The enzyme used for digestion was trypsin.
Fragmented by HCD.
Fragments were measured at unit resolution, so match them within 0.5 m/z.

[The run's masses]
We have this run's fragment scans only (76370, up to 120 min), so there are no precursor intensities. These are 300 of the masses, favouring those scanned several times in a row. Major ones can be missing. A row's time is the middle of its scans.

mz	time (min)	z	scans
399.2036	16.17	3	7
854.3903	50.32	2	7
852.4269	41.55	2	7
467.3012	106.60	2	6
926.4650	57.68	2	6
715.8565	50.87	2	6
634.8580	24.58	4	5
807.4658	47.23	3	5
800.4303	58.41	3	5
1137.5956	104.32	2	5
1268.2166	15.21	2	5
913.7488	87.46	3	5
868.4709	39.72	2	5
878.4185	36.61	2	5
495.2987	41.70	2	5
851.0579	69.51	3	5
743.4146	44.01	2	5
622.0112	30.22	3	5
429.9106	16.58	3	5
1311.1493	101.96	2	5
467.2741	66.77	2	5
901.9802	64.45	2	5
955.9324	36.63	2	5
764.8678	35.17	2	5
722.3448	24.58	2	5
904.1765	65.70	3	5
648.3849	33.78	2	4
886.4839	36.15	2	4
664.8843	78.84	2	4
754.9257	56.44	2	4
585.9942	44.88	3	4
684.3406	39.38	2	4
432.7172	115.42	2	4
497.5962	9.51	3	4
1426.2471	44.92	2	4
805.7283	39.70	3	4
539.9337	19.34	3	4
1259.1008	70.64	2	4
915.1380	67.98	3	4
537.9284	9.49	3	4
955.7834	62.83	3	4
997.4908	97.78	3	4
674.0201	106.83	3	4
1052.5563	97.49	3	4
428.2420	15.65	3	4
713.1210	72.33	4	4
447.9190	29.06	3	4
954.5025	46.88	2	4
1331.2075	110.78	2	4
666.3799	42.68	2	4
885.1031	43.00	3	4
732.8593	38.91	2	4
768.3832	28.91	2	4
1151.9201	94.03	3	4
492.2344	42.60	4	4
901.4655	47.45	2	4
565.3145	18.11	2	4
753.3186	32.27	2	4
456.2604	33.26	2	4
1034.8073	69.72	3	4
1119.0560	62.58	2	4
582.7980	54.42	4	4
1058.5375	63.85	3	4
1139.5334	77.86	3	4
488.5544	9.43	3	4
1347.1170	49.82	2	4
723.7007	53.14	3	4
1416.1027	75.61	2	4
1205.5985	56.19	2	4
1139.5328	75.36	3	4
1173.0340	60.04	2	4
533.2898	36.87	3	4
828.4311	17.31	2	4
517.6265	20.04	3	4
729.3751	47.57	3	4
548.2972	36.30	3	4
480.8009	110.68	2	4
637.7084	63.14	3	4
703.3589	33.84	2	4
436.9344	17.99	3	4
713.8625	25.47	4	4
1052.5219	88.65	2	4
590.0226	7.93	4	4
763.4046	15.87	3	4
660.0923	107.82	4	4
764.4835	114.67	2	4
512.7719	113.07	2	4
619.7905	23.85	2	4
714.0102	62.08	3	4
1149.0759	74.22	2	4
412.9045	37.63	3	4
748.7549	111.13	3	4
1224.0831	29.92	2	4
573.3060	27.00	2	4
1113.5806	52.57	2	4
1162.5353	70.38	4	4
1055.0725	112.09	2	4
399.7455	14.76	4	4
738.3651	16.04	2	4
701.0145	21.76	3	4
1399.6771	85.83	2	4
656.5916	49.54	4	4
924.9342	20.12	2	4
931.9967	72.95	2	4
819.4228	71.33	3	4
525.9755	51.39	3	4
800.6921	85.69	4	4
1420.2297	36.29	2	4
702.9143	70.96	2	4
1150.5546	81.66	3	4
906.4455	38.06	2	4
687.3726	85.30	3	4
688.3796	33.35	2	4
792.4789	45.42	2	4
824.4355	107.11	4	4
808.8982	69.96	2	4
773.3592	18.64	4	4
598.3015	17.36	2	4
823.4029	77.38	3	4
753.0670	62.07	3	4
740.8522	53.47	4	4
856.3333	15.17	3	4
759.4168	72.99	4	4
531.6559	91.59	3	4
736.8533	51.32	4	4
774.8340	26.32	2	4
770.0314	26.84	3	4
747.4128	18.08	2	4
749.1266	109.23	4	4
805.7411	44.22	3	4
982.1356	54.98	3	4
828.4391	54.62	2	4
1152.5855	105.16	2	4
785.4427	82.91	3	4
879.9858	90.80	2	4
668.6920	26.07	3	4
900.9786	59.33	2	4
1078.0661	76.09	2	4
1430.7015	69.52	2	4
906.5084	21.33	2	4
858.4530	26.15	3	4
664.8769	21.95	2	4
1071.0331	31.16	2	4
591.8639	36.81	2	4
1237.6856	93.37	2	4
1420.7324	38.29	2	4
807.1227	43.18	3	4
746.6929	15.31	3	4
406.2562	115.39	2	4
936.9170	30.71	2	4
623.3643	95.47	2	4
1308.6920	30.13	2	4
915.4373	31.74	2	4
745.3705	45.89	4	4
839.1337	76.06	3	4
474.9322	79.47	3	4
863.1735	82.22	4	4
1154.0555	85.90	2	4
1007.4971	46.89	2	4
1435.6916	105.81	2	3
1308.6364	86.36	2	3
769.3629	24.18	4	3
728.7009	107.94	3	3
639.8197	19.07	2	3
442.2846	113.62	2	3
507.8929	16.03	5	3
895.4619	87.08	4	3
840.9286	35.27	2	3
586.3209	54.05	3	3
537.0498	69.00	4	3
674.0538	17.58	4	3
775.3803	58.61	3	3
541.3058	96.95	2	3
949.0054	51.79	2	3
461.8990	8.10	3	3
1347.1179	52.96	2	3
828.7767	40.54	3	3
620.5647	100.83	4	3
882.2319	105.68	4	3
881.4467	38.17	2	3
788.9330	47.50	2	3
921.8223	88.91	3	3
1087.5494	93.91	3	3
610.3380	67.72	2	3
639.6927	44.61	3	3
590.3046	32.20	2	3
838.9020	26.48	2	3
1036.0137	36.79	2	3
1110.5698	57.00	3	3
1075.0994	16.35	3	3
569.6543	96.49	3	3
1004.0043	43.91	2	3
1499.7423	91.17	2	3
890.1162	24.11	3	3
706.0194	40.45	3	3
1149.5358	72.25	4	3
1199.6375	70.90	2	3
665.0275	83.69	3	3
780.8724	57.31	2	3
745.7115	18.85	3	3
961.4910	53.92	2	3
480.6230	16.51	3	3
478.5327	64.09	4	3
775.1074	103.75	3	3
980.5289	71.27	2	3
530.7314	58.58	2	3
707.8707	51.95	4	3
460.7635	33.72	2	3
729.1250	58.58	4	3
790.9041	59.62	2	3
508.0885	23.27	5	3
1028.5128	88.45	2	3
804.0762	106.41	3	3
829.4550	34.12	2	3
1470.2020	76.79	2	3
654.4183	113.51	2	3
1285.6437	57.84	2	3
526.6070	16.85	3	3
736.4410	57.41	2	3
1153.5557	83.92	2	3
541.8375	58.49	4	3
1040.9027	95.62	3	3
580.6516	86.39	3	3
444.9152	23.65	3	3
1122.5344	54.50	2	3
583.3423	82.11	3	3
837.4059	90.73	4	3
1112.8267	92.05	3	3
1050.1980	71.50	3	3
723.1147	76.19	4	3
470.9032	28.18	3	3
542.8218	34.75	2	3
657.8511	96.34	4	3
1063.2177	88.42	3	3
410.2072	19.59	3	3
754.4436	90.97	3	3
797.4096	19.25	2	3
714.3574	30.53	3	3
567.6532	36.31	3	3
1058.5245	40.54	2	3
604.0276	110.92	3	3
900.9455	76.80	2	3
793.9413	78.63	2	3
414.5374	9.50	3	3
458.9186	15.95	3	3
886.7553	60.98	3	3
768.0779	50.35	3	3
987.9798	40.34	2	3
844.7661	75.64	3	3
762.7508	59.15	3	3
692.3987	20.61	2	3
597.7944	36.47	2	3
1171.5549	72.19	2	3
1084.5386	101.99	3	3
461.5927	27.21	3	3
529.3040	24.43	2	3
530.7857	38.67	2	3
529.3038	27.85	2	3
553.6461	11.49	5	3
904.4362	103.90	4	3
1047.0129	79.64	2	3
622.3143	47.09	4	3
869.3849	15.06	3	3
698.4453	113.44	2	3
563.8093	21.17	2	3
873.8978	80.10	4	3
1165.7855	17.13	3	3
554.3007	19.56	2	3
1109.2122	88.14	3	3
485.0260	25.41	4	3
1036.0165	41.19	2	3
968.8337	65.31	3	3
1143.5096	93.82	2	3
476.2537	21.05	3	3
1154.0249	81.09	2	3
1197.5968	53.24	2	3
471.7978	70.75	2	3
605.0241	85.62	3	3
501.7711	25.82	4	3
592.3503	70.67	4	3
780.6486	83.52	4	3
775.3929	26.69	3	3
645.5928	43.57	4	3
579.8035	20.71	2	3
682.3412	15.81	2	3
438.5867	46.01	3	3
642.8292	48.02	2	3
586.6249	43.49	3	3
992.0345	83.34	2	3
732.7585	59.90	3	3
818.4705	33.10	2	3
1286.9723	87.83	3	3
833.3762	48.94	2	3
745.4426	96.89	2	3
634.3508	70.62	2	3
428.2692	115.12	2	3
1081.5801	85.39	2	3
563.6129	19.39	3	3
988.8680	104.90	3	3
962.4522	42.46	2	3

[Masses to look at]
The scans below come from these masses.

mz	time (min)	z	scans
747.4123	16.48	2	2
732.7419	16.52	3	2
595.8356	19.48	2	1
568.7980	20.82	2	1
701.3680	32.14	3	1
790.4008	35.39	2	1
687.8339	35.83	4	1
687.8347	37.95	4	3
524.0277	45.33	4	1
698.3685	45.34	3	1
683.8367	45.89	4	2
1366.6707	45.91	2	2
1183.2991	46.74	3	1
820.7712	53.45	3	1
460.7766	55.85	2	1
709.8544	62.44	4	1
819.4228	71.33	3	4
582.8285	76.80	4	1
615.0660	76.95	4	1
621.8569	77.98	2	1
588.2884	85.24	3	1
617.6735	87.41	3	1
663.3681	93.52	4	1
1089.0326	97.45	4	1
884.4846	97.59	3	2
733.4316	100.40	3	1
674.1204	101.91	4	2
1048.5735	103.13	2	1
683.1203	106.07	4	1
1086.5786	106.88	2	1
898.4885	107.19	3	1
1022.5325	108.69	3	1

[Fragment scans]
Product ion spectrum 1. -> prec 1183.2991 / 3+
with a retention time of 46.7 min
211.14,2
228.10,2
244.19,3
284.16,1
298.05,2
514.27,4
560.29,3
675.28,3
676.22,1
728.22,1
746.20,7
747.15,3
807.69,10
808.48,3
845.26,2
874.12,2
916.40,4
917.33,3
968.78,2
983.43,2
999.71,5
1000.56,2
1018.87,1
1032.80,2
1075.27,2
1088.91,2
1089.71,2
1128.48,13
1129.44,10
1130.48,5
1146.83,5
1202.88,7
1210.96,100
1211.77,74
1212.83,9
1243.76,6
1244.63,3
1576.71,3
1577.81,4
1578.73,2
Best hit: no reliable match

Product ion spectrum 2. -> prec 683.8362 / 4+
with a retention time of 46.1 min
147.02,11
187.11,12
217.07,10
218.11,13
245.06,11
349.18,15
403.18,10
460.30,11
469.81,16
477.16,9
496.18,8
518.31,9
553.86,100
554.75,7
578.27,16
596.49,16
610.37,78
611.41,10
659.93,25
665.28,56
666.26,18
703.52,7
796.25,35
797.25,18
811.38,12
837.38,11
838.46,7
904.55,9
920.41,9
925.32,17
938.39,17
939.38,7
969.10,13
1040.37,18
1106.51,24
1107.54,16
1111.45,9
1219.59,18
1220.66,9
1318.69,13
Best hit: LTHRLTDTPAIVSTDADEMSTQMAK
Reliability: 99%
Labelled peaks:
147.02,11 y1
187.11,12 a2
217.07,10 n/a
218.11,13 y2
245.06,11 n/a
349.18,15 y3
403.18,10 n/a
460.30,11 n/a
469.81,16 b8++
477.16,9 y4
496.18,8 n/a
518.31,9 b9++
553.86,100 b10++
554.75,7 n/a
578.27,16 y5
596.49,16 n/a
610.37,78 b11++
611.41,10 n/a
659.93,25 b12++
665.28,56 y6
666.26,18 y6 iso1
703.52,7 b13++
796.25,35 y7
797.25,18 y7 iso1
811.38,12 b15++
837.38,11 b7
838.46,7 b7 iso1
904.55,9 b17++
920.41,9 b8-H2O
925.32,17 y8
938.39,17 b8
939.38,7 n/a
969.10,13 b18++
1040.37,18 y9
1106.51,24 b10
1107.54,16 b10 iso1
1111.45,9 y10
1219.59,18 b11
1220.66,9 b11 iso1
1318.69,13 b12

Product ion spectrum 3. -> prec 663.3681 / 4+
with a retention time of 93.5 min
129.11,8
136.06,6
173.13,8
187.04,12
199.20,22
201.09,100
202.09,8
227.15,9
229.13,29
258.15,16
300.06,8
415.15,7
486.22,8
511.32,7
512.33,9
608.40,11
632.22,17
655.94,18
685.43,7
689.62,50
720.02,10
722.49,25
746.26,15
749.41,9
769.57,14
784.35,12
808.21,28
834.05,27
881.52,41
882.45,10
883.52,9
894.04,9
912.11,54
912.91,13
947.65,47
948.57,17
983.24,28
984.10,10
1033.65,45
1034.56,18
Best hit: DIADAVTAAGVEVAKSEVRLPNGVLR
Reliability: 99%
Labelled peaks:
129.11,8 n/a
136.06,6 n/a
173.13,8 n/a
187.04,12 n/a
199.20,22 n/a
201.09,100 a2
202.09,8 n/a
227.15,9 n/a
229.13,29 b2
258.15,16 n/a
300.06,8 b3
415.15,7 b4
486.22,8 b5
511.32,7 n/a
512.33,9 y9++
608.40,11 y17+++
632.22,17 y18+++
655.94,18 y19+++
685.43,7 n/a
689.62,50 y20+++
720.02,10 y13++
722.49,25 y21+++
746.26,15 y22+++
749.41,9 n/a
769.57,14 y14++
784.35,12 n/a
808.21,28 y24+++
834.05,27 y15++
881.52,41 n/a
882.45,10 n/a
883.52,9 n/a
894.04,9 n/a
912.11,54 y17++
912.91,13 n/a
947.65,47 y18++
948.57,17 n/a
983.24,28 y19++
984.10,10 n/a
1033.65,45 y20++
1034.56,18 n/a

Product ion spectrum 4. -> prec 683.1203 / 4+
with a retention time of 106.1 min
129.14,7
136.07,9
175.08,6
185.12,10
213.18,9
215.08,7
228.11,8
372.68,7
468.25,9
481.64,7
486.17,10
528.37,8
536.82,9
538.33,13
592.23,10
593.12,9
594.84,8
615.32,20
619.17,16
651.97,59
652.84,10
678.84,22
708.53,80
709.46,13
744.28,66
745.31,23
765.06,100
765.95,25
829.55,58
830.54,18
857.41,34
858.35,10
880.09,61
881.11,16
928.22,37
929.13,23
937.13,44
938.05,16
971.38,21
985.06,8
Best hit: unassigned

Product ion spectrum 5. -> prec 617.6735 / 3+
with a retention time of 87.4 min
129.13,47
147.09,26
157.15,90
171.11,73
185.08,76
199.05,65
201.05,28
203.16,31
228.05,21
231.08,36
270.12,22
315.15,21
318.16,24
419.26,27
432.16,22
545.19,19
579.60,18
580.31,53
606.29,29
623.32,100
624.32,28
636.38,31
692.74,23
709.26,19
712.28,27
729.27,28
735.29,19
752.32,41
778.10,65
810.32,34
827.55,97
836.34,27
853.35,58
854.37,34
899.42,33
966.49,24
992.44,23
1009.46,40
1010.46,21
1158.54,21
Best hit: ALLNSMVIGVTEGFTK[Carbamyl]K
Reliability: 90%
Labelled peaks:
129.13,47 y1-H2O
147.09,26 y1
157.15,90 a2
171.11,73 n/a
185.08,76 b2
199.05,65 n/a
201.05,28 n/a
203.16,31 n/a
228.05,21 n/a
231.08,36 n/a
270.12,22 a3
315.15,21 n/a
318.16,24 y2
419.26,27 y3
432.16,22 n/a
545.19,19 n/a
579.60,18 n/a
580.31,53 n/a
606.29,29 n/a
623.32,100 y5
624.32,28 y5 iso1
636.38,31 n/a
692.74,23 n/a
709.26,19 n/a
712.28,27 b7-NH3
729.27,28 b7
735.29,19 y6-NH3
752.32,41 y6
778.10,65 n/a
810.32,34 n/a
827.55,97 n/a
836.34,27 y7-NH3
853.35,58 y7
854.37,34 y7 iso1
899.42,33 b9
966.49,24 n/a
992.44,23 y9-NH3
1009.46,40 y9
1010.46,21 y9 iso1
1158.54,21 n/a

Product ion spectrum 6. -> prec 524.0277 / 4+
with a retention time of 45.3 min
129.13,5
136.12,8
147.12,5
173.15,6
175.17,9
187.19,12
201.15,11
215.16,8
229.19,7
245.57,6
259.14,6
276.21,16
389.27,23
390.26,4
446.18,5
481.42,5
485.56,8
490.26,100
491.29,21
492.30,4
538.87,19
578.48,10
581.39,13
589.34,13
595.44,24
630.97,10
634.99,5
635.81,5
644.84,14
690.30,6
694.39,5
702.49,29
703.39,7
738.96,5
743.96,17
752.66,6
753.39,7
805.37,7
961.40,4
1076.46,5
Best hit: VEERFKGDDIVDTVTLTR
Reliability: 99%
Labelled peaks:
129.13,5 n/a
136.12,8 n/a
147.12,5 n/a
173.15,6 n/a
175.17,9 y1
187.19,12 n/a
201.15,11 a2
215.16,8 n/a
229.19,7 b2
245.57,6 y4++
259.14,6 y2-NH3
276.21,16 y2
389.27,23 y3
390.26,4 y3 iso1
446.18,5 n/a
481.42,5 b8++
485.56,8 n/a
490.26,100 y4
491.29,21 y4 iso1
492.30,4 n/a
538.87,19 b9++
578.48,10 n/a
581.39,13 n/a
589.34,13 y5
595.44,24 b10++
630.97,10 n/a
634.99,5 n/a
635.81,5 b11-H2O++
644.84,14 b11++
690.30,6 y6
694.39,5 n/a
702.49,29 b12++
703.39,7 n/a
738.96,5 n/a
743.96,17 b13-H2O++
752.66,6 n/a
753.39,7 n/a
805.37,7 y7
961.40,4 b8
1076.46,5 b9

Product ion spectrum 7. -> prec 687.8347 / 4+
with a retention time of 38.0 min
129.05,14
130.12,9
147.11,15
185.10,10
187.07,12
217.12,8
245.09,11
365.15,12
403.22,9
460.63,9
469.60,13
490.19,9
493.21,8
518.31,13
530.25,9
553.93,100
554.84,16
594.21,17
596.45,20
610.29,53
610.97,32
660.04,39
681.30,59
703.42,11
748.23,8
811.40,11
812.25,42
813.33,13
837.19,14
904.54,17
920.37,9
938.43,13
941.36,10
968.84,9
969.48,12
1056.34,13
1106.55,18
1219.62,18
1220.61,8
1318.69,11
Compared with scan 2, the neutral mass is about 15.99 Da heavier. The peaks in common include that scan's b11++, b12, b12++, b13++, b15++, b17++, b18++ and y1. Moved by the same mass: that scan's y3 to 365.15, y4 to 493.21, y5 to 594.21, y6 to 681.30, y7 to 812.25.
Best hit: LTHRLTDTPAIVSTDADEMSTQM[Oxidation]AK
Reliability: 99%
Labelled peaks:
129.05,14 y1-H2O
130.12,9 n/a
147.11,15 y1
185.10,10 n/a
187.07,12 a2
217.12,8 n/a
245.09,11 n/a
365.15,12 y3
403.22,9 n/a
460.63,9 n/a
469.60,13 b13+++ or b8++
490.19,9 b4-H2O
493.21,8 y4
518.31,13 b9++
530.25,9 n/a
553.93,100 b10++
554.84,16 n/a
594.21,17 y5
596.45,20 n/a
610.29,53 b11++
610.97,32 n/a
660.04,39 b12++
681.30,59 y6
703.42,11 b13++
748.23,8 n/a
811.40,11 b15++
812.25,42 y7
813.33,13 y7 iso1
837.19,14 n/a
904.54,17 b17++
920.37,9 b8-H2O
938.43,13 b8
941.36,10 y8
968.84,9 n/a
969.48,12 b18++
1056.34,13 y9
1106.55,18 b10
1219.62,18 b11
1220.61,8 b11 iso1
1318.69,11 b12

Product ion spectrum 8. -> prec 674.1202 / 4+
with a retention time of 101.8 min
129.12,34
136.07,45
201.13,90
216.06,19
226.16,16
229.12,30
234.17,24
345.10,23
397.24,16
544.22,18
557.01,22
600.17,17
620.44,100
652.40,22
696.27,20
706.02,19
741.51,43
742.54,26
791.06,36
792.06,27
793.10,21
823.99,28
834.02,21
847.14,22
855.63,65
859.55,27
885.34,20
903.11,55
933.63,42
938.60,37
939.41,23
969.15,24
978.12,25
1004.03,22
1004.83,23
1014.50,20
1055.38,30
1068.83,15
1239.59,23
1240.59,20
Best hit: DIADAVTAAGVEVAK[Carbamyl]SEVRLPNGVLR
Reliability: 40%
Labelled peaks:
129.12,34 n/a
136.07,45 n/a
201.13,90 a2
216.06,19 n/a
226.16,16 n/a
229.12,30 b2
234.17,24 n/a
345.10,23 n/a
397.24,16 b4-H2O
544.22,18 n/a
557.01,22 n/a
600.17,17 n/a
620.44,100 y11++
652.40,22 n/a
696.27,20 n/a
706.02,19 y12++
741.51,43 y13++
742.54,26 n/a
791.06,36 y14++
792.06,27 n/a
793.10,21 n/a
823.99,28 n/a
834.02,21 n/a
847.14,22 n/a
855.63,65 y15++
859.55,27 n/a
885.34,20 b10
903.11,55 n/a
933.63,42 y17++
938.60,37 n/a
939.41,23 n/a
969.15,24 y18++
978.12,25 n/a
1004.03,22 n/a
1004.83,23 y19++
1014.50,20 n/a
1055.38,30 y20++
1068.83,15 b21++
1239.59,23 y11
1240.59,20 y11 iso1

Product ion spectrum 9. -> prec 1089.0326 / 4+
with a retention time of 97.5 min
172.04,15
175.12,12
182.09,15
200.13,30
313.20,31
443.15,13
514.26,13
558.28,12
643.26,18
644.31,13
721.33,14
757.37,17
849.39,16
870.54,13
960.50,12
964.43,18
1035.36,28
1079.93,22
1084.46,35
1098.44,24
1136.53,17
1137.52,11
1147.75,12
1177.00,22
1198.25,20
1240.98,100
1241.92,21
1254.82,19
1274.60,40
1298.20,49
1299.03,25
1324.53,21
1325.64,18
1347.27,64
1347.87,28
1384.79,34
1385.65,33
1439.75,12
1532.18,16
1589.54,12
Best hit: QAIFATPAFQVDGKFDNSRYN[Deamidated]GILNQMGMTADQYAQALR at M+1
Reliability: 40%
Runners-up: QAIFATPAFQVDGKFDNSRYNGILNQMGMTADQYAQALR at M+2, probability 30%; QAIFATPAFQVDGKFDNSRYNGILN[Deamidated]QMGMTADQYAQALR at M+1, probability 10%; QAIFATPAFQVDGKFDN[Deamidated]SRYNGILNQMGMTADQYAQALR at M+1, probability 5%
Labelled peaks (top candidate):
172.04,15 a2
175.12,12 y1
182.09,15 b2-H2O
200.13,30 b2
313.20,31 b3
443.15,13 b4-NH3
514.26,13 b5-NH3
558.28,12 y5
643.26,18 n/a
644.31,13 n/a
721.33,14 y6
757.37,17 n/a
849.39,16 y7
870.54,13 n/a
960.50,12 n/a
964.43,18 y8
1035.36,28 y9
1079.93,22 n/a
1084.46,35 precursor-H2O++++
1098.44,24 n/a
1136.53,17 y10
1137.52,11 y10 iso1
1147.75,12 n/a
1177.00,22 n/a
1198.25,20 n/a
1240.98,100 y33+++
1241.92,21 n/a
1254.82,19 n/a
1274.60,40 y34+++
1298.20,49 y35+++
1299.03,25 n/a
1324.53,21 y12
1325.64,18 y12 iso1
1347.27,64 y36+++
1347.87,28 n/a
1384.79,34 b25++ or y37+++
1385.65,33 n/a
1439.75,12 y25++
1532.18,16 y27++
1589.54,12 y28++

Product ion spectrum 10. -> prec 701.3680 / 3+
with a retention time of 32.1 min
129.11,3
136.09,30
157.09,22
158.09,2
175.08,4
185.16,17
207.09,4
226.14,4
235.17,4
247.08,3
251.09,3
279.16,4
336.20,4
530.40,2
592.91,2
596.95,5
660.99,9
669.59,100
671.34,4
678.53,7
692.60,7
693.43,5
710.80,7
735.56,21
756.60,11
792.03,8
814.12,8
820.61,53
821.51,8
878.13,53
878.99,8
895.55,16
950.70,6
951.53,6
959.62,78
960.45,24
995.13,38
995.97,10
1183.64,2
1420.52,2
Best hit: LAYDGLNYNTYRNQIRK
Reliability: 90%
Labelled peaks:
129.11,3 y1-H2O
136.09,30 Y immonium
157.09,22 a2
158.09,2 n/a
175.08,4 n/a
185.16,17 b2
207.09,4 n/a
226.14,4 n/a
235.17,4 n/a
247.08,3 n/a
251.09,3 n/a
279.16,4 n/a
336.20,4 n/a
530.40,2 n/a
592.91,2 n/a
596.95,5 y9++
660.99,9 n/a
669.59,100 y10-H2O++
671.34,4 n/a
678.53,7 y10++
692.60,7 n/a
693.43,5 n/a
710.80,7 n/a
735.56,21 y11++
756.60,11 n/a
792.03,8 y12++
814.12,8 n/a
820.61,53 y13++
821.51,8 n/a
878.13,53 y14++
878.99,8 n/a
895.55,16 n/a
950.70,6 y15-H2O++
951.53,6 n/a
959.62,78 y15++
960.45,24 n/a
995.13,38 y16++
995.97,10 n/a
1183.64,2 n/a
1420.52,2 n/a

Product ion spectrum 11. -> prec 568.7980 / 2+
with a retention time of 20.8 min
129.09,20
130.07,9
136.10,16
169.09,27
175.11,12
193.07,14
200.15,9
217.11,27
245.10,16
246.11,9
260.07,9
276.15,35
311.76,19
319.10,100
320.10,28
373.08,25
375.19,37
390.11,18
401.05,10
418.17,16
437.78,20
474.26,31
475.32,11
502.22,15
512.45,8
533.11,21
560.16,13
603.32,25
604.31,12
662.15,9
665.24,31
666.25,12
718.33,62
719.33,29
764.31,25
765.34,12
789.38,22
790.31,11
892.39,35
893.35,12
Best hit: LMQVYQQAR
Reliability: 99%
Labelled peaks:
129.09,20 n/a
130.07,9 n/a
136.10,16 Y immonium
169.09,27 n/a
175.11,12 y1
193.07,14 n/a
200.15,9 n/a
217.11,27 a2
245.10,16 b2
246.11,9 y2
260.07,9 n/a
276.15,35 n/a
311.76,19 n/a
319.10,100 n/a
320.10,28 n/a
373.08,25 b3
375.19,37 n/a
390.11,18 n/a
401.05,10 n/a
418.17,16 n/a
437.78,20 n/a
474.26,31 n/a
475.32,11 n/a
502.22,15 y4
512.45,8 y8++
533.11,21 n/a
560.16,13 n/a
603.32,25 n/a
604.31,12 n/a
662.15,9 n/a
665.24,31 y5
666.25,12 y5 iso1
718.33,62 n/a
719.33,29 n/a
764.31,25 y6
765.34,12 y6 iso1
789.38,22 n/a
790.31,11 n/a
892.39,35 y7
893.35,12 y7 iso1

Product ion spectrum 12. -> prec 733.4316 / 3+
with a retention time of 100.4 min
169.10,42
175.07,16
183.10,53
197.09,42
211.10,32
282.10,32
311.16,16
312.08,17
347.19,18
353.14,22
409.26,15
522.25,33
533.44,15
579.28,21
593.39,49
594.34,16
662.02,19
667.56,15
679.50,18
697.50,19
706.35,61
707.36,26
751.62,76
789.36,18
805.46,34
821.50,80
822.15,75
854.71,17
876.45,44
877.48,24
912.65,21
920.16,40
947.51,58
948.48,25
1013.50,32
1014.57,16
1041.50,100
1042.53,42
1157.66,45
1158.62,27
Best hit: FGGIPRQVSVPLAAVLAIYAR
Reliability: 99%
Labelled peaks:
169.10,42 n/a
175.07,16 y1
183.10,53 n/a
197.09,42 n/a
211.10,32 n/a
282.10,32 n/a
311.16,16 n/a
312.08,17 n/a
347.19,18 a4
353.14,22 n/a
409.26,15 y3
522.25,33 y4
533.44,15 n/a
579.28,21 y11++
593.39,49 y5
594.34,16 y5 iso1
662.02,19 b13++
667.56,15 n/a
679.50,18 n/a
697.50,19 b14++
706.35,61 y6
707.36,26 y6 iso1
751.62,76 n/a
789.36,18 n/a
805.46,34 y7
821.50,80 n/a
822.15,75 n/a
854.71,17 n/a
876.45,44 y8
877.48,24 y8 iso1
912.65,21 y17++
920.16,40 n/a
947.51,58 y9
948.48,25 y9 iso1
1013.50,32 n/a
1014.57,16 n/a
1041.50,100 b10
1042.53,42 b10 iso1
1157.66,45 y11
1158.62,27 y11 iso1

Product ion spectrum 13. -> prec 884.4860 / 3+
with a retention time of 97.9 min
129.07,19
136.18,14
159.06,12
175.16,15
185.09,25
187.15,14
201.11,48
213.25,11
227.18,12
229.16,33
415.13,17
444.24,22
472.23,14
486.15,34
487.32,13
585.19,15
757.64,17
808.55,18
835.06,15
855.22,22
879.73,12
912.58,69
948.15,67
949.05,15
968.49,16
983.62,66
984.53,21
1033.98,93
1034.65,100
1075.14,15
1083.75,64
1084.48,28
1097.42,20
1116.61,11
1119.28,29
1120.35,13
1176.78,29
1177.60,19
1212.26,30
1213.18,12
Relative to scan 3, the neutral mass is about 0.99 Da heavier. The peaks in common include scan 3's b2, b4, b5, y17++, y18++, y19++, y20++ and y24+++.
Best hit: DIADAVTAAGVEVAKSEVRLPN[Deamidated]GVLR
Reliability: 70%
Labelled peaks:
129.07,19 n/a
136.18,14 n/a
159.06,12 n/a
175.16,15 y1
185.09,25 n/a
187.15,14 n/a
201.11,48 a2
213.25,11 n/a
227.18,12 n/a
229.16,33 b2
415.13,17 b4
444.24,22 y4
472.23,14 n/a
486.15,34 b5
487.32,13 b5 iso1
585.19,15 b6
757.64,17 n/a
808.55,18 y24+++
835.06,15 n/a
855.22,22 n/a
879.73,12 n/a
912.58,69 y17++
948.15,67 y18++
949.05,15 n/a
968.49,16 n/a
983.62,66 y19++
984.53,21 n/a
1033.98,93 y20++
1034.65,100 n/a
1075.14,15 n/a
1083.75,64 y21++
1084.48,28 n/a
1097.42,20 n/a
1116.61,11 n/a
1119.28,29 y22++
1120.35,13 n/a
1176.78,29 y23++
1177.60,19 n/a
1212.26,30 y24++
1213.18,12 n/a

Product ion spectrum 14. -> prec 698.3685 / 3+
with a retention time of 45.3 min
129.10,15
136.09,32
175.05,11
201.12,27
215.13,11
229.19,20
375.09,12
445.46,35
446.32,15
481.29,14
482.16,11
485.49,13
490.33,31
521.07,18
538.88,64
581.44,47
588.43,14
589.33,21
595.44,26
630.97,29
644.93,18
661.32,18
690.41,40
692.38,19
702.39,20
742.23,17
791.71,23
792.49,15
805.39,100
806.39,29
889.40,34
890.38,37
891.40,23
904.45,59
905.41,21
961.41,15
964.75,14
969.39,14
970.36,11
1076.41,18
Same neutral mass as scan 6, in a different charge state and at about the same time. The peaks in common include scan 6's b10++, b11++, b12++, y1, y4, y5, y6 and y7.
Best hit: VEERFKGDDIVDTVTLTR
Reliability: 99%
Labelled peaks:
129.10,15 n/a
136.09,32 n/a
175.05,11 y1
201.12,27 a2
215.13,11 n/a
229.19,20 b2
375.09,12 n/a
445.46,35 n/a
446.32,15 n/a
481.29,14 b8++
482.16,11 n/a
485.49,13 n/a
490.33,31 y4
521.07,18 n/a
538.88,64 b9++
581.44,47 n/a
588.43,14 n/a
589.33,21 y5
595.44,26 b10++
630.97,29 n/a
644.93,18 b11++
661.32,18 b5
690.41,40 y6
692.38,19 precursor-H2O+++
702.39,20 b12++
742.23,17 n/a
791.71,23 n/a
792.49,15 n/a
805.39,100 y7
806.39,29 y7 iso1
889.40,34 n/a
890.38,37 n/a
891.40,23 n/a
904.45,59 y8
905.41,21 y8 iso1
961.41,15 b8
964.75,14 n/a
969.39,14 n/a
970.36,11 n/a
1076.41,18 b9

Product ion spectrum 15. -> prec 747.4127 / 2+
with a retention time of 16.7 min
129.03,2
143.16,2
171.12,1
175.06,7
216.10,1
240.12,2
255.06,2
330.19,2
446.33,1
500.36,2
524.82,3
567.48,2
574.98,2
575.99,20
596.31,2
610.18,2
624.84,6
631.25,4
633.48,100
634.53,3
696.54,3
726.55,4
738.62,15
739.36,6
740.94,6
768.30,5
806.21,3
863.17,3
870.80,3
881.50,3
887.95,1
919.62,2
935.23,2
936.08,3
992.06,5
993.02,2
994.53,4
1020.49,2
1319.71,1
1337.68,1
Best hit: IDDRLIHGQVATR
Reliability: 99%
Labelled peaks:
129.03,2 n/a
143.16,2 n/a
171.12,1 n/a
175.06,7 y1
216.10,1 n/a
240.12,2 n/a
255.06,2 n/a
330.19,2 n/a
446.33,1 n/a
500.36,2 b4
524.82,3 b9++
567.48,2 n/a
574.98,2 n/a
575.99,20 y10++
596.31,2 b5-NH3
610.18,2 n/a
624.84,6 n/a
631.25,4 y6
633.48,100 y11++
634.53,3 n/a
696.54,3 n/a
726.55,4 b6
738.62,15 precursor-H2O++
739.36,6 n/a
740.94,6 n/a
768.30,5 y7
806.21,3 n/a
863.17,3 n/a
870.80,3 n/a
881.50,3 y8
887.95,1 n/a
919.62,2 n/a
935.23,2 n/a
936.08,3 n/a
992.06,5 n/a
993.02,2 n/a
994.53,4 y9
1020.49,2 n/a
1319.71,1 b12
1337.68,1 n/a

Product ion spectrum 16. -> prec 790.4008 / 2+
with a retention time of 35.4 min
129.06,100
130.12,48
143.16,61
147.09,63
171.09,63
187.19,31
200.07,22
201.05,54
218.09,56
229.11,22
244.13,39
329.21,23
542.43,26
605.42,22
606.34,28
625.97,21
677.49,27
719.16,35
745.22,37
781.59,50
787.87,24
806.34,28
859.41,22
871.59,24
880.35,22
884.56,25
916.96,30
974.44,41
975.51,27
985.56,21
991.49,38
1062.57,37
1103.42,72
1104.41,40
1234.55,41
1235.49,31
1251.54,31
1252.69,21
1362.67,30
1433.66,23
Best hit: TLRNFINDEMQAK
Reliability: 99%
Labelled peaks:
129.06,100 y1-H2O
130.12,48 n/a
143.16,61 n/a
147.09,63 y1
171.09,63 n/a
187.19,31 a2
200.07,22 y2-H2O
201.05,54 y2-NH3
218.09,56 y2
229.11,22 n/a
244.13,39 n/a
329.21,23 y3-NH3
542.43,26 n/a
605.42,22 y10++
606.34,28 y5
625.97,21 n/a
677.49,27 n/a
719.16,35 n/a
745.22,37 n/a
781.59,50 precursor-H2O++
787.87,24 n/a
806.34,28 n/a
859.41,22 b7
871.59,24 n/a
880.35,22 n/a
884.56,25 n/a
916.96,30 n/a
974.44,41 b8
975.51,27 b8 iso1
985.56,21 n/a
991.49,38 n/a
1062.57,37 n/a
1103.42,72 b9
1104.41,40 b9 iso1
1234.55,41 b10
1235.49,31 b10 iso1
1251.54,31 n/a
1252.69,21 n/a
1362.67,30 b11
1433.66,23 b12

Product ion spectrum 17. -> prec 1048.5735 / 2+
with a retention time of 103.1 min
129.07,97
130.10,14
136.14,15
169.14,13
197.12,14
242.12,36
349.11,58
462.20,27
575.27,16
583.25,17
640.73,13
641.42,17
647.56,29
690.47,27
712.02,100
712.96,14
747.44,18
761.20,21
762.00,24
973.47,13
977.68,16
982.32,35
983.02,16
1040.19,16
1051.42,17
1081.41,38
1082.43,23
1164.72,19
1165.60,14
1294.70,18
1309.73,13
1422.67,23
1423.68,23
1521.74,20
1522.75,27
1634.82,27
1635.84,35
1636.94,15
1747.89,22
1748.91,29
Best hit: AAPVELRQWLEEVLLKSD
Reliability: 99%
Labelled peaks:
129.07,97 n/a
130.10,14 n/a
136.14,15 n/a
169.14,13 n/a
197.12,14 n/a
242.12,36 n/a
349.11,58 y3
462.20,27 y4
575.27,16 y5
583.25,17 n/a
640.73,13 n/a
641.42,17 n/a
647.56,29 b11++
690.47,27 n/a
712.02,100 b12++
712.96,14 n/a
747.44,18 n/a
761.20,21 n/a
762.00,24 n/a
973.47,13 n/a
977.68,16 y16++
982.32,35 b17++
983.02,16 n/a
1040.19,16 n/a
1051.42,17 b9
1081.41,38 n/a
1082.43,23 n/a
1164.72,19 b10
1165.60,14 b10 iso1
1294.70,18 n/a
1309.73,13 n/a
1422.67,23 b12
1423.68,23 b12 iso1
1521.74,20 b13
1522.75,27 n/a
1634.82,27 b14
1635.84,35 n/a
1636.94,15 n/a
1747.89,22 b15
1748.91,29 b15 iso1

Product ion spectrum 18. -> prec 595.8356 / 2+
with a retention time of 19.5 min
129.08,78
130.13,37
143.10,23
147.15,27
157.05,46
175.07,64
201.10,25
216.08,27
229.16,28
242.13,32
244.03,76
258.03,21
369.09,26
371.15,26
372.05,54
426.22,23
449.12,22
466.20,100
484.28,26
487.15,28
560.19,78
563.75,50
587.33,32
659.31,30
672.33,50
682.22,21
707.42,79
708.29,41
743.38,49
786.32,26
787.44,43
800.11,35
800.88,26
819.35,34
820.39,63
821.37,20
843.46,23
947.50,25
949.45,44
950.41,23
Best hit: AAVELIQPGHR
Reliability: 99%
Labelled peaks:
129.08,78 n/a
130.13,37 n/a
143.10,23 b2
147.15,27 n/a
157.05,46 y1-H2O
175.07,64 y1
201.10,25 n/a
216.08,27 n/a
229.16,28 n/a
242.13,32 b3
244.03,76 n/a
258.03,21 n/a
369.09,26 y3
371.15,26 b4
372.05,54 n/a
426.22,23 n/a
449.12,22 y4-NH3
466.20,100 y4
484.28,26 b5
487.15,28 n/a
560.19,78 y10++
563.75,50 n/a
587.33,32 n/a
659.31,30 n/a
672.33,50 n/a
682.22,21 n/a
707.42,79 y6
708.29,41 y6 iso1
743.38,49 n/a
786.32,26 n/a
787.44,43 n/a
800.11,35 n/a
800.88,26 n/a
819.35,34 n/a
820.39,63 y7
821.37,20 y7 iso1
843.46,23 n/a
947.50,25 n/a
949.45,44 y8
950.41,23 y8 iso1

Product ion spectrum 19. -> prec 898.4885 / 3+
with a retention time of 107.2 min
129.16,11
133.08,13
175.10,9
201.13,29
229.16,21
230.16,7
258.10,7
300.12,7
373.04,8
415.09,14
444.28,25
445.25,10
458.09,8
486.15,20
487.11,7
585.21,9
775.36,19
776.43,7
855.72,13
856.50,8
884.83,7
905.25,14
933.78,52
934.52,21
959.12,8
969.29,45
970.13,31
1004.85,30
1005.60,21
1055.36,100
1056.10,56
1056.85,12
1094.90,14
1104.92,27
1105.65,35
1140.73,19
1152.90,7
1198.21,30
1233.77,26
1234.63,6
Relative to scan 3, the neutral mass is about 43.00 Da heavier. The peaks in common include that scan's b2, b3, b4 and b5. Shifted by that mass, divided by the ion's charge: that scan's y15++ to 855.72, y17++ to 933.78, y18++ to 969.29, y19++ to 1004.85, y20++ to 1055.36.
Best hit: DIADAVTAAGVEVAK[Carbamyl]SEVRLPNGVLR
Reliability: 70%
Labelled peaks:
129.16,11 n/a
133.08,13 n/a
175.10,9 y1
201.13,29 a2
229.16,21 b2
230.16,7 n/a
258.10,7 n/a
300.12,7 b3
373.04,8 n/a
415.09,14 b4
444.28,25 y4
445.25,10 y4 iso1
458.09,8 n/a
486.15,20 b5
487.11,7 b5 iso1
585.21,9 b6
775.36,19 n/a
776.43,7 n/a
855.72,13 y15++
856.50,8 n/a
884.83,7 n/a
905.25,14 y16++
933.78,52 y17++
934.52,21 n/a
959.12,8 n/a
969.29,45 y18++
970.13,31 n/a
1004.85,30 y19++
1005.60,21 y9-H2O
1055.36,100 y20++
1056.10,56 n/a
1056.85,12 n/a
1094.90,14 n/a
1104.92,27 y21++
1105.65,35 n/a
1140.73,19 n/a
1152.90,7 y10
1198.21,30 n/a
1233.77,26 n/a
1234.63,6 n/a

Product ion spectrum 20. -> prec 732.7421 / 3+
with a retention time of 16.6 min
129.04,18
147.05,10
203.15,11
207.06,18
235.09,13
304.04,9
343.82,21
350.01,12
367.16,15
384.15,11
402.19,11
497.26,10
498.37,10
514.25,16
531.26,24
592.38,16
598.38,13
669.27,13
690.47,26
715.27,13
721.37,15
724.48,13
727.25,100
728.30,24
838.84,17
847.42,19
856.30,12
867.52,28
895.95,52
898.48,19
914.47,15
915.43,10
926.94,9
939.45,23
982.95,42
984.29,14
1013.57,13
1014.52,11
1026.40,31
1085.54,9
Best hit: unidentified

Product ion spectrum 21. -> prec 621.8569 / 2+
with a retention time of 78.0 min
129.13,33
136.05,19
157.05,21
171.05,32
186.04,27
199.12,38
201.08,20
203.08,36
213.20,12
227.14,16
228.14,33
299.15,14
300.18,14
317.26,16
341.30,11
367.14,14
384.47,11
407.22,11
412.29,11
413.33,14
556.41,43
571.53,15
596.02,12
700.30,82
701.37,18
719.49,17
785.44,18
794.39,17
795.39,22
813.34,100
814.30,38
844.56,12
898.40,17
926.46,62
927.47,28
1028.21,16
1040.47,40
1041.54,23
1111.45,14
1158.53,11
Best hit: VRSVEEILNAL
Reliability: 99%
Labelled peaks:
129.13,33 n/a
136.05,19 n/a
157.05,21 n/a
171.05,32 n/a
186.04,27 y2-NH3
199.12,38 n/a
201.08,20 n/a
203.08,36 y2
213.20,12 n/a
227.14,16 n/a
228.14,33 a2
299.15,14 y3-H2O
300.18,14 y3-NH3
317.26,16 y3
341.30,11 n/a
367.14,14 n/a
384.47,11 n/a
407.22,11 b7++
412.29,11 y4-H2O
413.33,14 n/a
556.41,43 b10++
571.53,15 n/a
596.02,12 n/a
700.30,82 b6
701.37,18 b6 iso1
719.49,17 n/a
785.44,18 n/a
794.39,17 n/a
795.39,22 b7-H2O
813.34,100 b7
814.30,38 b7 iso1
844.56,12 n/a
898.40,17 n/a
926.46,62 b8
927.47,28 b8 iso1
1028.21,16 n/a
1040.47,40 b9
1041.54,23 b9 iso1
1111.45,14 b10
1158.53,11 n/a

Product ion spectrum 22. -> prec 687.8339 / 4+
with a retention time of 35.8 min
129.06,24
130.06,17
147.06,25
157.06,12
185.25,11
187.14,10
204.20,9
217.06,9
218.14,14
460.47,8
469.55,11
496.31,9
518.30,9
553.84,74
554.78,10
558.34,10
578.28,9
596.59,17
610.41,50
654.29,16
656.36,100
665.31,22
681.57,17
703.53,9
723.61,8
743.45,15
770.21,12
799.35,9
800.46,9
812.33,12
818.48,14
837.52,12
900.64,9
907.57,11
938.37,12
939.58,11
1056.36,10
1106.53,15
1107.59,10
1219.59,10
Same precursor as scan 7, but 2 min earlier. A modification may sit on another residue here, which would move the fragments between the two sites. The peaks in common include scan 7's b10, b10++, b11, b11++, b13++, y1, y7 and y9.
Best hit: LTHRLTDTPAIVSTDADEM[Oxidation]STQMAK
Reliability: 95%
Labelled peaks:
129.06,24 y1-H2O
130.06,17 n/a
147.06,25 y1
157.06,12 n/a
185.25,11 n/a
187.14,10 a2
204.20,9 n/a
217.06,9 n/a
218.14,14 y2
460.47,8 n/a
469.55,11 b13+++ or b8++
496.31,9 n/a
518.30,9 b9++
553.84,74 b10++
554.78,10 n/a
558.34,10 n/a
578.28,9 y5
596.59,17 n/a
610.41,50 b11++
654.29,16 n/a
656.36,100 n/a
665.31,22 y6
681.57,17 n/a
703.53,9 b13++
723.61,8 n/a
743.45,15 n/a
770.21,12 n/a
799.35,9 n/a
800.46,9 n/a
812.33,12 y7
818.48,14 n/a
837.52,12 b7
900.64,9 n/a
907.57,11 n/a
938.37,12 b8
939.58,11 n/a
1056.36,10 y9
1106.53,15 b10
1107.59,10 b10 iso1
1219.59,10 b11

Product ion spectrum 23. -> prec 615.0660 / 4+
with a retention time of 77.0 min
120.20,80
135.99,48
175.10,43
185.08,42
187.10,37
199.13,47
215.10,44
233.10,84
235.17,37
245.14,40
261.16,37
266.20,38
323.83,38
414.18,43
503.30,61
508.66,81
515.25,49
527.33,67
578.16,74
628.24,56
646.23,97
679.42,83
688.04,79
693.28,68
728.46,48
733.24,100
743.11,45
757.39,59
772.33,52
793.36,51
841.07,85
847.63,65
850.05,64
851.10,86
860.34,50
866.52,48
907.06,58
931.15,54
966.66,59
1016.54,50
Best hit: RAGELTEDEVERVITIMQ[Deamidated]NPR
Reliability: 55%
Runners-up: RAGELTEDEVERVITIMQN[Deamidated]PR, probability 40%
Labelled peaks (top candidate):
120.20,80 n/a
135.99,48 n/a
175.10,43 y1
185.08,42 n/a
187.10,37 n/a
199.13,47 n/a
215.10,44 n/a
233.10,84 n/a
235.17,37 n/a
245.14,40 n/a
261.16,37 n/a
266.20,38 n/a
323.83,38 n/a
414.18,43 b4
503.30,61 n/a
508.66,81 n/a
515.25,49 y4
527.33,67 b5
578.16,74 n/a
628.24,56 b6 or y5-H2O
646.23,97 y5
679.42,83 y11++
688.04,79 n/a
693.28,68 b12++
728.46,48 n/a
733.24,100 n/a
743.11,45 b13++
757.39,59 b7
772.33,52 n/a
793.36,51 y13++
841.07,85 n/a
847.63,65 n/a
850.05,64 b15++
851.10,86 y14++
860.34,50 y7
866.52,48 n/a
907.06,58 n/a
931.15,54 n/a
966.66,59 n/a
1016.54,50 n/a

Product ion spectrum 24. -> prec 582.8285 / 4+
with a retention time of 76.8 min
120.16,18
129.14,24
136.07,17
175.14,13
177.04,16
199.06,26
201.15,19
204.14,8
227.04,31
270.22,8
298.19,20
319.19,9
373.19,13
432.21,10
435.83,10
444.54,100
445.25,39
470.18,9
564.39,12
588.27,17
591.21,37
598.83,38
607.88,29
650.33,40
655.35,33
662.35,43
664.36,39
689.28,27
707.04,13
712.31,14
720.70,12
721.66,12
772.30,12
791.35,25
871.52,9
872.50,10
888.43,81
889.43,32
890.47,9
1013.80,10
Best hit: VRLEKGESVESLIPEAFAVVR
Reliability: 99%
Labelled peaks:
120.16,18 F immonium
129.14,24 n/a
136.07,17 n/a
175.14,13 y1
177.04,16 n/a
199.06,26 n/a
201.15,19 n/a
204.14,8 n/a
227.04,31 n/a
270.22,8 n/a
298.19,20 n/a
319.19,9 n/a
373.19,13 y3
432.21,10 n/a
435.83,10 n/a
444.54,100 n/a
445.25,39 n/a
470.18,9 n/a
564.39,12 b10++
588.27,17 n/a
591.21,37 y5
598.83,38 b11-H2O++
607.88,29 b11++
650.33,40 n/a
655.35,33 b12-H2O++ or a6
662.35,43 y6
664.36,39 b12++
689.28,27 n/a
707.04,13 n/a
712.31,14 b13-NH3++ or b13-H2O++
720.70,12 b13++
721.66,12 n/a
772.30,12 n/a
791.35,25 y7
871.52,9 n/a
872.50,10 n/a
888.43,81 y8
889.43,32 y8 iso1
890.47,9 n/a
1013.80,10 n/a

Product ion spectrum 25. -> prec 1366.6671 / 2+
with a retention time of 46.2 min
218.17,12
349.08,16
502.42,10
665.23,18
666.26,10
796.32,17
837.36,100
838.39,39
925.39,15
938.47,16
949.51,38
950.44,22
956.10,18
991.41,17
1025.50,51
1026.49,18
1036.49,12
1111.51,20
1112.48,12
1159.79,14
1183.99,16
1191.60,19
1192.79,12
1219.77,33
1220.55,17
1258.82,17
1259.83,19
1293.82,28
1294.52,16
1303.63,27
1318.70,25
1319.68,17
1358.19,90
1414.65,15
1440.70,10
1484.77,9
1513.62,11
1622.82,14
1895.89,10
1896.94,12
The same neutral mass as scan 2, at another charge and at about the same time. The peaks in common include that scan's b11, b12, y2, y3, y6, y7, y8 and y10.
Best hit: LTHRLTDTPAIVSTDADEMSTQMAK
Reliability: 99%
Labelled peaks:
218.17,12 y2
349.08,16 y3
502.42,10 n/a
665.23,18 y6
666.26,10 n/a
796.32,17 y7
837.36,100 b7
838.39,39 b7 iso1
925.39,15 y8
938.47,16 b8
949.51,38 n/a
950.44,22 n/a
956.10,18 n/a
991.41,17 n/a
1025.50,51 b19-H2O++
1026.49,18 n/a
1036.49,12 n/a
1111.51,20 y10
1112.48,12 y10 iso1
1159.79,14 n/a
1183.99,16 n/a
1191.60,19 a11
1192.79,12 n/a
1219.77,33 b11
1220.55,17 n/a
1258.82,17 n/a
1259.83,19 y23++
1293.82,28 b24++
1294.52,16 n/a
1303.63,27 n/a
1318.70,25 b12
1319.68,17 b12 iso1
1358.19,90 n/a
1414.65,15 y13
1440.70,10 n/a
1484.77,9 n/a
1513.62,11 y14
1622.82,14 n/a
1895.89,10 y18
1896.94,12 y18 iso1

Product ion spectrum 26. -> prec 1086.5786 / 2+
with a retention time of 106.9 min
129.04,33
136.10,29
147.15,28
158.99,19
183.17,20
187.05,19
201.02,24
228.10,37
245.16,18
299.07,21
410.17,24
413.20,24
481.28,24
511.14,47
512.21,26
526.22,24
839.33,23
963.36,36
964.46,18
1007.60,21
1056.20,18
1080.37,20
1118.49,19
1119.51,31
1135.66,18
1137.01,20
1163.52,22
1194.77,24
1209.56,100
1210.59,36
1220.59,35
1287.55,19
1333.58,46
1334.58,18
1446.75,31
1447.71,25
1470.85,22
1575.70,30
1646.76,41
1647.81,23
Best hit: GAVQGIAELITRPGLMNVDFA
Reliability: 99%
Labelled peaks:
129.04,33 b2
136.10,29 n/a
147.15,28 n/a
158.99,19 n/a
183.17,20 n/a
187.05,19 n/a
201.02,24 n/a
228.10,37 b3
245.16,18 n/a
299.07,21 n/a
410.17,24 n/a
413.20,24 b5
481.28,24 n/a
511.14,47 n/a
512.21,26 n/a
526.22,24 b6
839.33,23 b9
963.36,36 y9
964.46,18 y9 iso1
1007.60,21 n/a
1056.20,18 n/a
1080.37,20 n/a
1118.49,19 n/a
1119.51,31 y10
1135.66,18 n/a
1137.01,20 n/a
1163.52,22 n/a
1194.77,24 n/a
1209.56,100 b12
1210.59,36 b12 iso1
1220.59,35 y11
1287.55,19 n/a
1333.58,46 y12
1334.58,18 y12 iso1
1446.75,31 y13
1447.71,25 y13 iso1
1470.85,22 n/a
1575.70,30 y14
1646.76,41 y15
1647.81,23 y15 iso1

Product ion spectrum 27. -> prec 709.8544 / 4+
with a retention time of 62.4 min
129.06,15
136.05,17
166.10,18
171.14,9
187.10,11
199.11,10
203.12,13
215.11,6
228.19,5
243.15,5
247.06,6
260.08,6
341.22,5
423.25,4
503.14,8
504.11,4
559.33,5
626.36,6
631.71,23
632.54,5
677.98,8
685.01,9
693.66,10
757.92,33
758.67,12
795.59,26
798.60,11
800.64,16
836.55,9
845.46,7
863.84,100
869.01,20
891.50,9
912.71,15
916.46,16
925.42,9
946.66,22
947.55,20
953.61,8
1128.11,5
Best hit: unknown

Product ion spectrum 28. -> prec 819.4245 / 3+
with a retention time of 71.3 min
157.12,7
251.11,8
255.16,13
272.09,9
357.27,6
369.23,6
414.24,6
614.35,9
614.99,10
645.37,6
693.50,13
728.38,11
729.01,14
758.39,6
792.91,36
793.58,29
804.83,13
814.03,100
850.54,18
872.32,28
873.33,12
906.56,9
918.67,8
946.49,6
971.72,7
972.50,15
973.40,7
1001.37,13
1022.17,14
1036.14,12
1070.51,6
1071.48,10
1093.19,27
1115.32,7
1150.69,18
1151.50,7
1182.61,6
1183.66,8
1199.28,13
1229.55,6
Best hit: RAGELTEDEVERVITIMQNPR
Reliability: 99%
Labelled peaks:
157.12,7 y1-H2O
251.11,8 n/a
255.16,13 y2-NH3 or b5-H2O++
272.09,9 y2
357.27,6 n/a
369.23,6 y3-NH3
414.24,6 b4
614.35,9 y10++
614.99,10 n/a
645.37,6 y5
693.50,13 b12++
728.38,11 y12++
729.01,14 n/a
758.39,6 y6
792.91,36 y13++
793.58,29 n/a
804.83,13 n/a
814.03,100 n/a
850.54,18 y14++
872.32,28 b8
873.33,12 b8 iso1
906.56,9 b16++
918.67,8 n/a
946.49,6 n/a
971.72,7 n/a
972.50,15 y8
973.40,7 n/a
1001.37,13 b9
1022.17,14 y17++
1036.14,12 b18++
1070.51,6 n/a
1071.48,10 y9
1093.19,27 b19++
1115.32,7 y19++
1150.69,18 y20++
1151.50,7 n/a
1182.61,6 n/a
1183.66,8 n/a
1199.28,13 n/a
1229.55,6 b11

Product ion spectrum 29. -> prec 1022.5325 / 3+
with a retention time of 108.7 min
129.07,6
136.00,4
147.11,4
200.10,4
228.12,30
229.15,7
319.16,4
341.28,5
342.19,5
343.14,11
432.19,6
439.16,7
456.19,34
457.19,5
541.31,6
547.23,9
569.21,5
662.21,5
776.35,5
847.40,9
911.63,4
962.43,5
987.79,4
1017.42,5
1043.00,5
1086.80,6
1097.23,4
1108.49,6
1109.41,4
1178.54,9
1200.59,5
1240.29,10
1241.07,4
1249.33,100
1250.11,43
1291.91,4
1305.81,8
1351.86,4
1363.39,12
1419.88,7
Best hit: INLDIPGAVAQALREDLGGTVDANN[Deamidated]DITAK
Reliability: 85%
Runners-up: INLDIPGAVAQALREDLGGTVDAN[Deamidated]NDITAK, probability 15%
Labelled peaks (top candidate):
129.07,6 y1-H2O
136.00,4 n/a
147.11,4 y1
200.10,4 n/a
228.12,30 b2
229.15,7 n/a
319.16,4 y3
341.28,5 b3
342.19,5 n/a
343.14,11 n/a
432.19,6 y4
439.16,7 b4-NH3
456.19,34 b4
457.19,5 b4 iso1
541.31,6 a5
547.23,9 y5
569.21,5 b5
662.21,5 y6
776.35,5 n/a
847.40,9 y8
911.63,4 n/a
962.43,5 y9
987.79,4 n/a
1017.42,5 n/a
1043.00,5 n/a
1086.80,6 n/a
1097.23,4 n/a
1108.49,6 n/a
1109.41,4 n/a
1178.54,9 n/a
1200.59,5 y24++
1240.29,10 y25-H2O++
1241.07,4 n/a
1249.33,100 y25++
1250.11,43 n/a
1291.91,4 n/a
1305.81,8 y26++
1351.86,4 n/a
1363.39,12 y27++
1419.88,7 y28++

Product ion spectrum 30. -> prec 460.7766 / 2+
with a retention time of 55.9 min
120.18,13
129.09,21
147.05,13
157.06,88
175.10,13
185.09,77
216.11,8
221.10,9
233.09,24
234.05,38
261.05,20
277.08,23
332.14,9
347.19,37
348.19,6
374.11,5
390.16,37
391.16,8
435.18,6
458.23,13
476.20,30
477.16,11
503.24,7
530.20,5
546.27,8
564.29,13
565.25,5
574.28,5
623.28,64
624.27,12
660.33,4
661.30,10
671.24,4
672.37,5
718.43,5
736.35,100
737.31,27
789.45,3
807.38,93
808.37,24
Best hit: IALFELSK
Reliability: 99%
Labelled peaks:
120.18,13 F immonium
129.09,21 y1-H2O
147.05,13 y1
157.06,88 a2
175.10,13 n/a
185.09,77 b2
216.11,8 y2-H2O
221.10,9 n/a
233.09,24 n/a
234.05,38 y2
261.05,20 n/a
277.08,23 n/a
332.14,9 n/a
347.19,37 y3
348.19,6 n/a
374.11,5 n/a
390.16,37 n/a
391.16,8 n/a
435.18,6 n/a
458.23,13 y4-H2O
476.20,30 y4
477.16,11 y4 iso1
503.24,7 n/a
530.20,5 n/a
546.27,8 a5
564.29,13 n/a
565.25,5 n/a
574.28,5 b5
623.28,64 y5
624.27,12 y5 iso1
660.33,4 n/a
661.30,10 n/a
671.24,4 n/a
672.37,5 n/a
718.43,5 y6-H2O
736.35,100 y6
737.31,27 y6 iso1
789.45,3 y7-H2O
807.38,93 y7
808.37,24 y7 iso1

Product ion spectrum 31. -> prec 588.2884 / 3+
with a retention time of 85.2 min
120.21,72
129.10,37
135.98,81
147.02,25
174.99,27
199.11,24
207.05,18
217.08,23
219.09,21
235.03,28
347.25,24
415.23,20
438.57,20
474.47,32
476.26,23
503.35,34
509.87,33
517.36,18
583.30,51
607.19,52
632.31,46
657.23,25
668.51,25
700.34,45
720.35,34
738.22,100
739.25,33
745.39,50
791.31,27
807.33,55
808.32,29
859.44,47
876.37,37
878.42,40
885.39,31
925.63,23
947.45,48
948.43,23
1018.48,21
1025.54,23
Best hit: RESFSMFAAM[Oxidation]LESLK
Reliability: 99%
Labelled peaks:
120.21,72 n/a
129.10,37 a1 or y1-H2O
135.98,81 n/a
147.02,25 y1
174.99,27 n/a
199.11,24 n/a
207.05,18 n/a
217.08,23 n/a
219.09,21 n/a
235.03,28 n/a
347.25,24 y3
415.23,20 n/a
438.57,20 n/a
474.47,32 n/a
476.26,23 y4
503.35,34 n/a
509.87,33 n/a
517.36,18 n/a
583.30,51 n/a
607.19,52 b5
632.31,46 n/a
657.23,25 n/a
668.51,25 n/a
700.34,45 n/a
720.35,34 n/a
738.22,100 b6
739.25,33 n/a
745.39,50 n/a
791.31,27 n/a
807.33,55 y7
808.32,29 y7 iso1
859.44,47 n/a
876.37,37 n/a
878.42,40 y8
885.39,31 b7
925.63,23 n/a
947.45,48 n/a
948.43,23 n/a
1018.48,21 n/a
1025.54,23 y9

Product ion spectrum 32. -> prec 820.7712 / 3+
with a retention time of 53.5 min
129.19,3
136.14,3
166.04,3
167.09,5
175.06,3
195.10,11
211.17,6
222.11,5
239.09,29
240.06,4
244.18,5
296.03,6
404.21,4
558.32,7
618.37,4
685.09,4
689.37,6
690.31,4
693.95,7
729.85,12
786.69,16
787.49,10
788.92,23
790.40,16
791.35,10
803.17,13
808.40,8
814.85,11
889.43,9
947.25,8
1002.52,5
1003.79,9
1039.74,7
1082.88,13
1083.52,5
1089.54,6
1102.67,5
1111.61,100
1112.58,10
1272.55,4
Best hit: THGSALFTRGETQ[Deamidated]ALVTATLGTAR
Reliability: 70%
Labelled peaks:
129.19,3 n/a
136.14,3 n/a
166.04,3 n/a
167.09,5 n/a
175.06,3 y1
195.10,11 n/a
211.17,6 a2
222.11,5 n/a
239.09,29 b2
240.06,4 n/a
244.18,5 n/a
296.03,6 b3
404.21,4 y4
558.32,7 n/a
618.37,4 y6
685.09,4 n/a
689.37,6 y7
690.31,4 n/a
693.95,7 n/a
729.85,12 b14++
786.69,16 b15++
787.49,10 n/a
788.92,23 n/a
790.40,16 y8
791.35,10 y8 iso1
803.17,13 n/a
808.40,8 n/a
814.85,11 n/a
889.43,9 y9
947.25,8 y18++
1002.52,5 y10
1003.79,9 y19++
1039.74,7 y20++
1082.88,13 y21++
1083.52,5 n/a
1089.54,6 n/a
1102.67,5 y22-H2O++
1111.61,100 y22++
1112.58,10 n/a
1272.55,4 n/a

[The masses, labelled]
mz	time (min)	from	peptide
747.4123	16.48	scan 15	IDDRLIHGQVATR
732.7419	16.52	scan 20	unassigned
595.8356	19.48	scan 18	AAVELIQPGHR
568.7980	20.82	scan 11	LMQVYQQAR
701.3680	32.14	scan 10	LAYDGLNYNTYRNQIRK
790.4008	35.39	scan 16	TLRNFINDEMQAK
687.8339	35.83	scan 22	LTHRLTDTPAIVSTDADEM[Oxidation]STQMAK
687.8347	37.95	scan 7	LTHRLTDTPAIVSTDADEMSTQM[Oxidation]AK
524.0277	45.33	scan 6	VEERFKGDDIVDTVTLTR
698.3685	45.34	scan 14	VEERFKGDDIVDTVTLTR
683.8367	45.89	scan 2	LTHRLTDTPAIVSTDADEMSTQMAK
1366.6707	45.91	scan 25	LTHRLTDTPAIVSTDADEMSTQMAK
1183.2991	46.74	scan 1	unassigned
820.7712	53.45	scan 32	THGSALFTRGETQ[Deamidated]ALVTATLGTAR (uncertain)
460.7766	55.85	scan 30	IALFELSK
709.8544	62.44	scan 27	unassigned
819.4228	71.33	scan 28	RAGELTEDEVERVITIMQNPR
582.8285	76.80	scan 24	VRLEKGESVESLIPEAFAVVR
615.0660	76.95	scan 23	RAGELTEDEVERVITIMQ[Deamidated]NPR (site uncertain)
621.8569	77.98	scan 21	VRSVEEILNAL
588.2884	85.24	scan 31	RESFSMFAAM[Oxidation]LESLK
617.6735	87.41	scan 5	ALLNSMVIGVTEGFTK[Carbamyl]K
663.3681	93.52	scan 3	DIADAVTAAGVEVAKSEVRLPNGVLR
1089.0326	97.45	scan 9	QAIFATPAFQVDGKFDNSRYN[Deamidated]GILNQMGMTADQYAQALR at M+1 (uncertain)
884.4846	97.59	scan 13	DIADAVTAAGVEVAKSEVRLPN[Deamidated]GVLR (uncertain)
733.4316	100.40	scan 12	FGGIPRQVSVPLAAVLAIYAR
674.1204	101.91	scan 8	DIADAVTAAGVEVAK[Carbamyl]SEVRLPNGVLR (only a guess)
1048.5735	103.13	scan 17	AAPVELRQWLEEVLLKSD
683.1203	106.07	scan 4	unassigned
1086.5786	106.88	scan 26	GAVQGIAELITRPGLMNVDFA
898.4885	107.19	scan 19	DIADAVTAAGVEVAK[Carbamyl]SEVRLPNGVLR (uncertain)
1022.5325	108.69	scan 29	INLDIPGAVAQALREDLGGTVDANN[Deamidated]DITAK (site uncertain)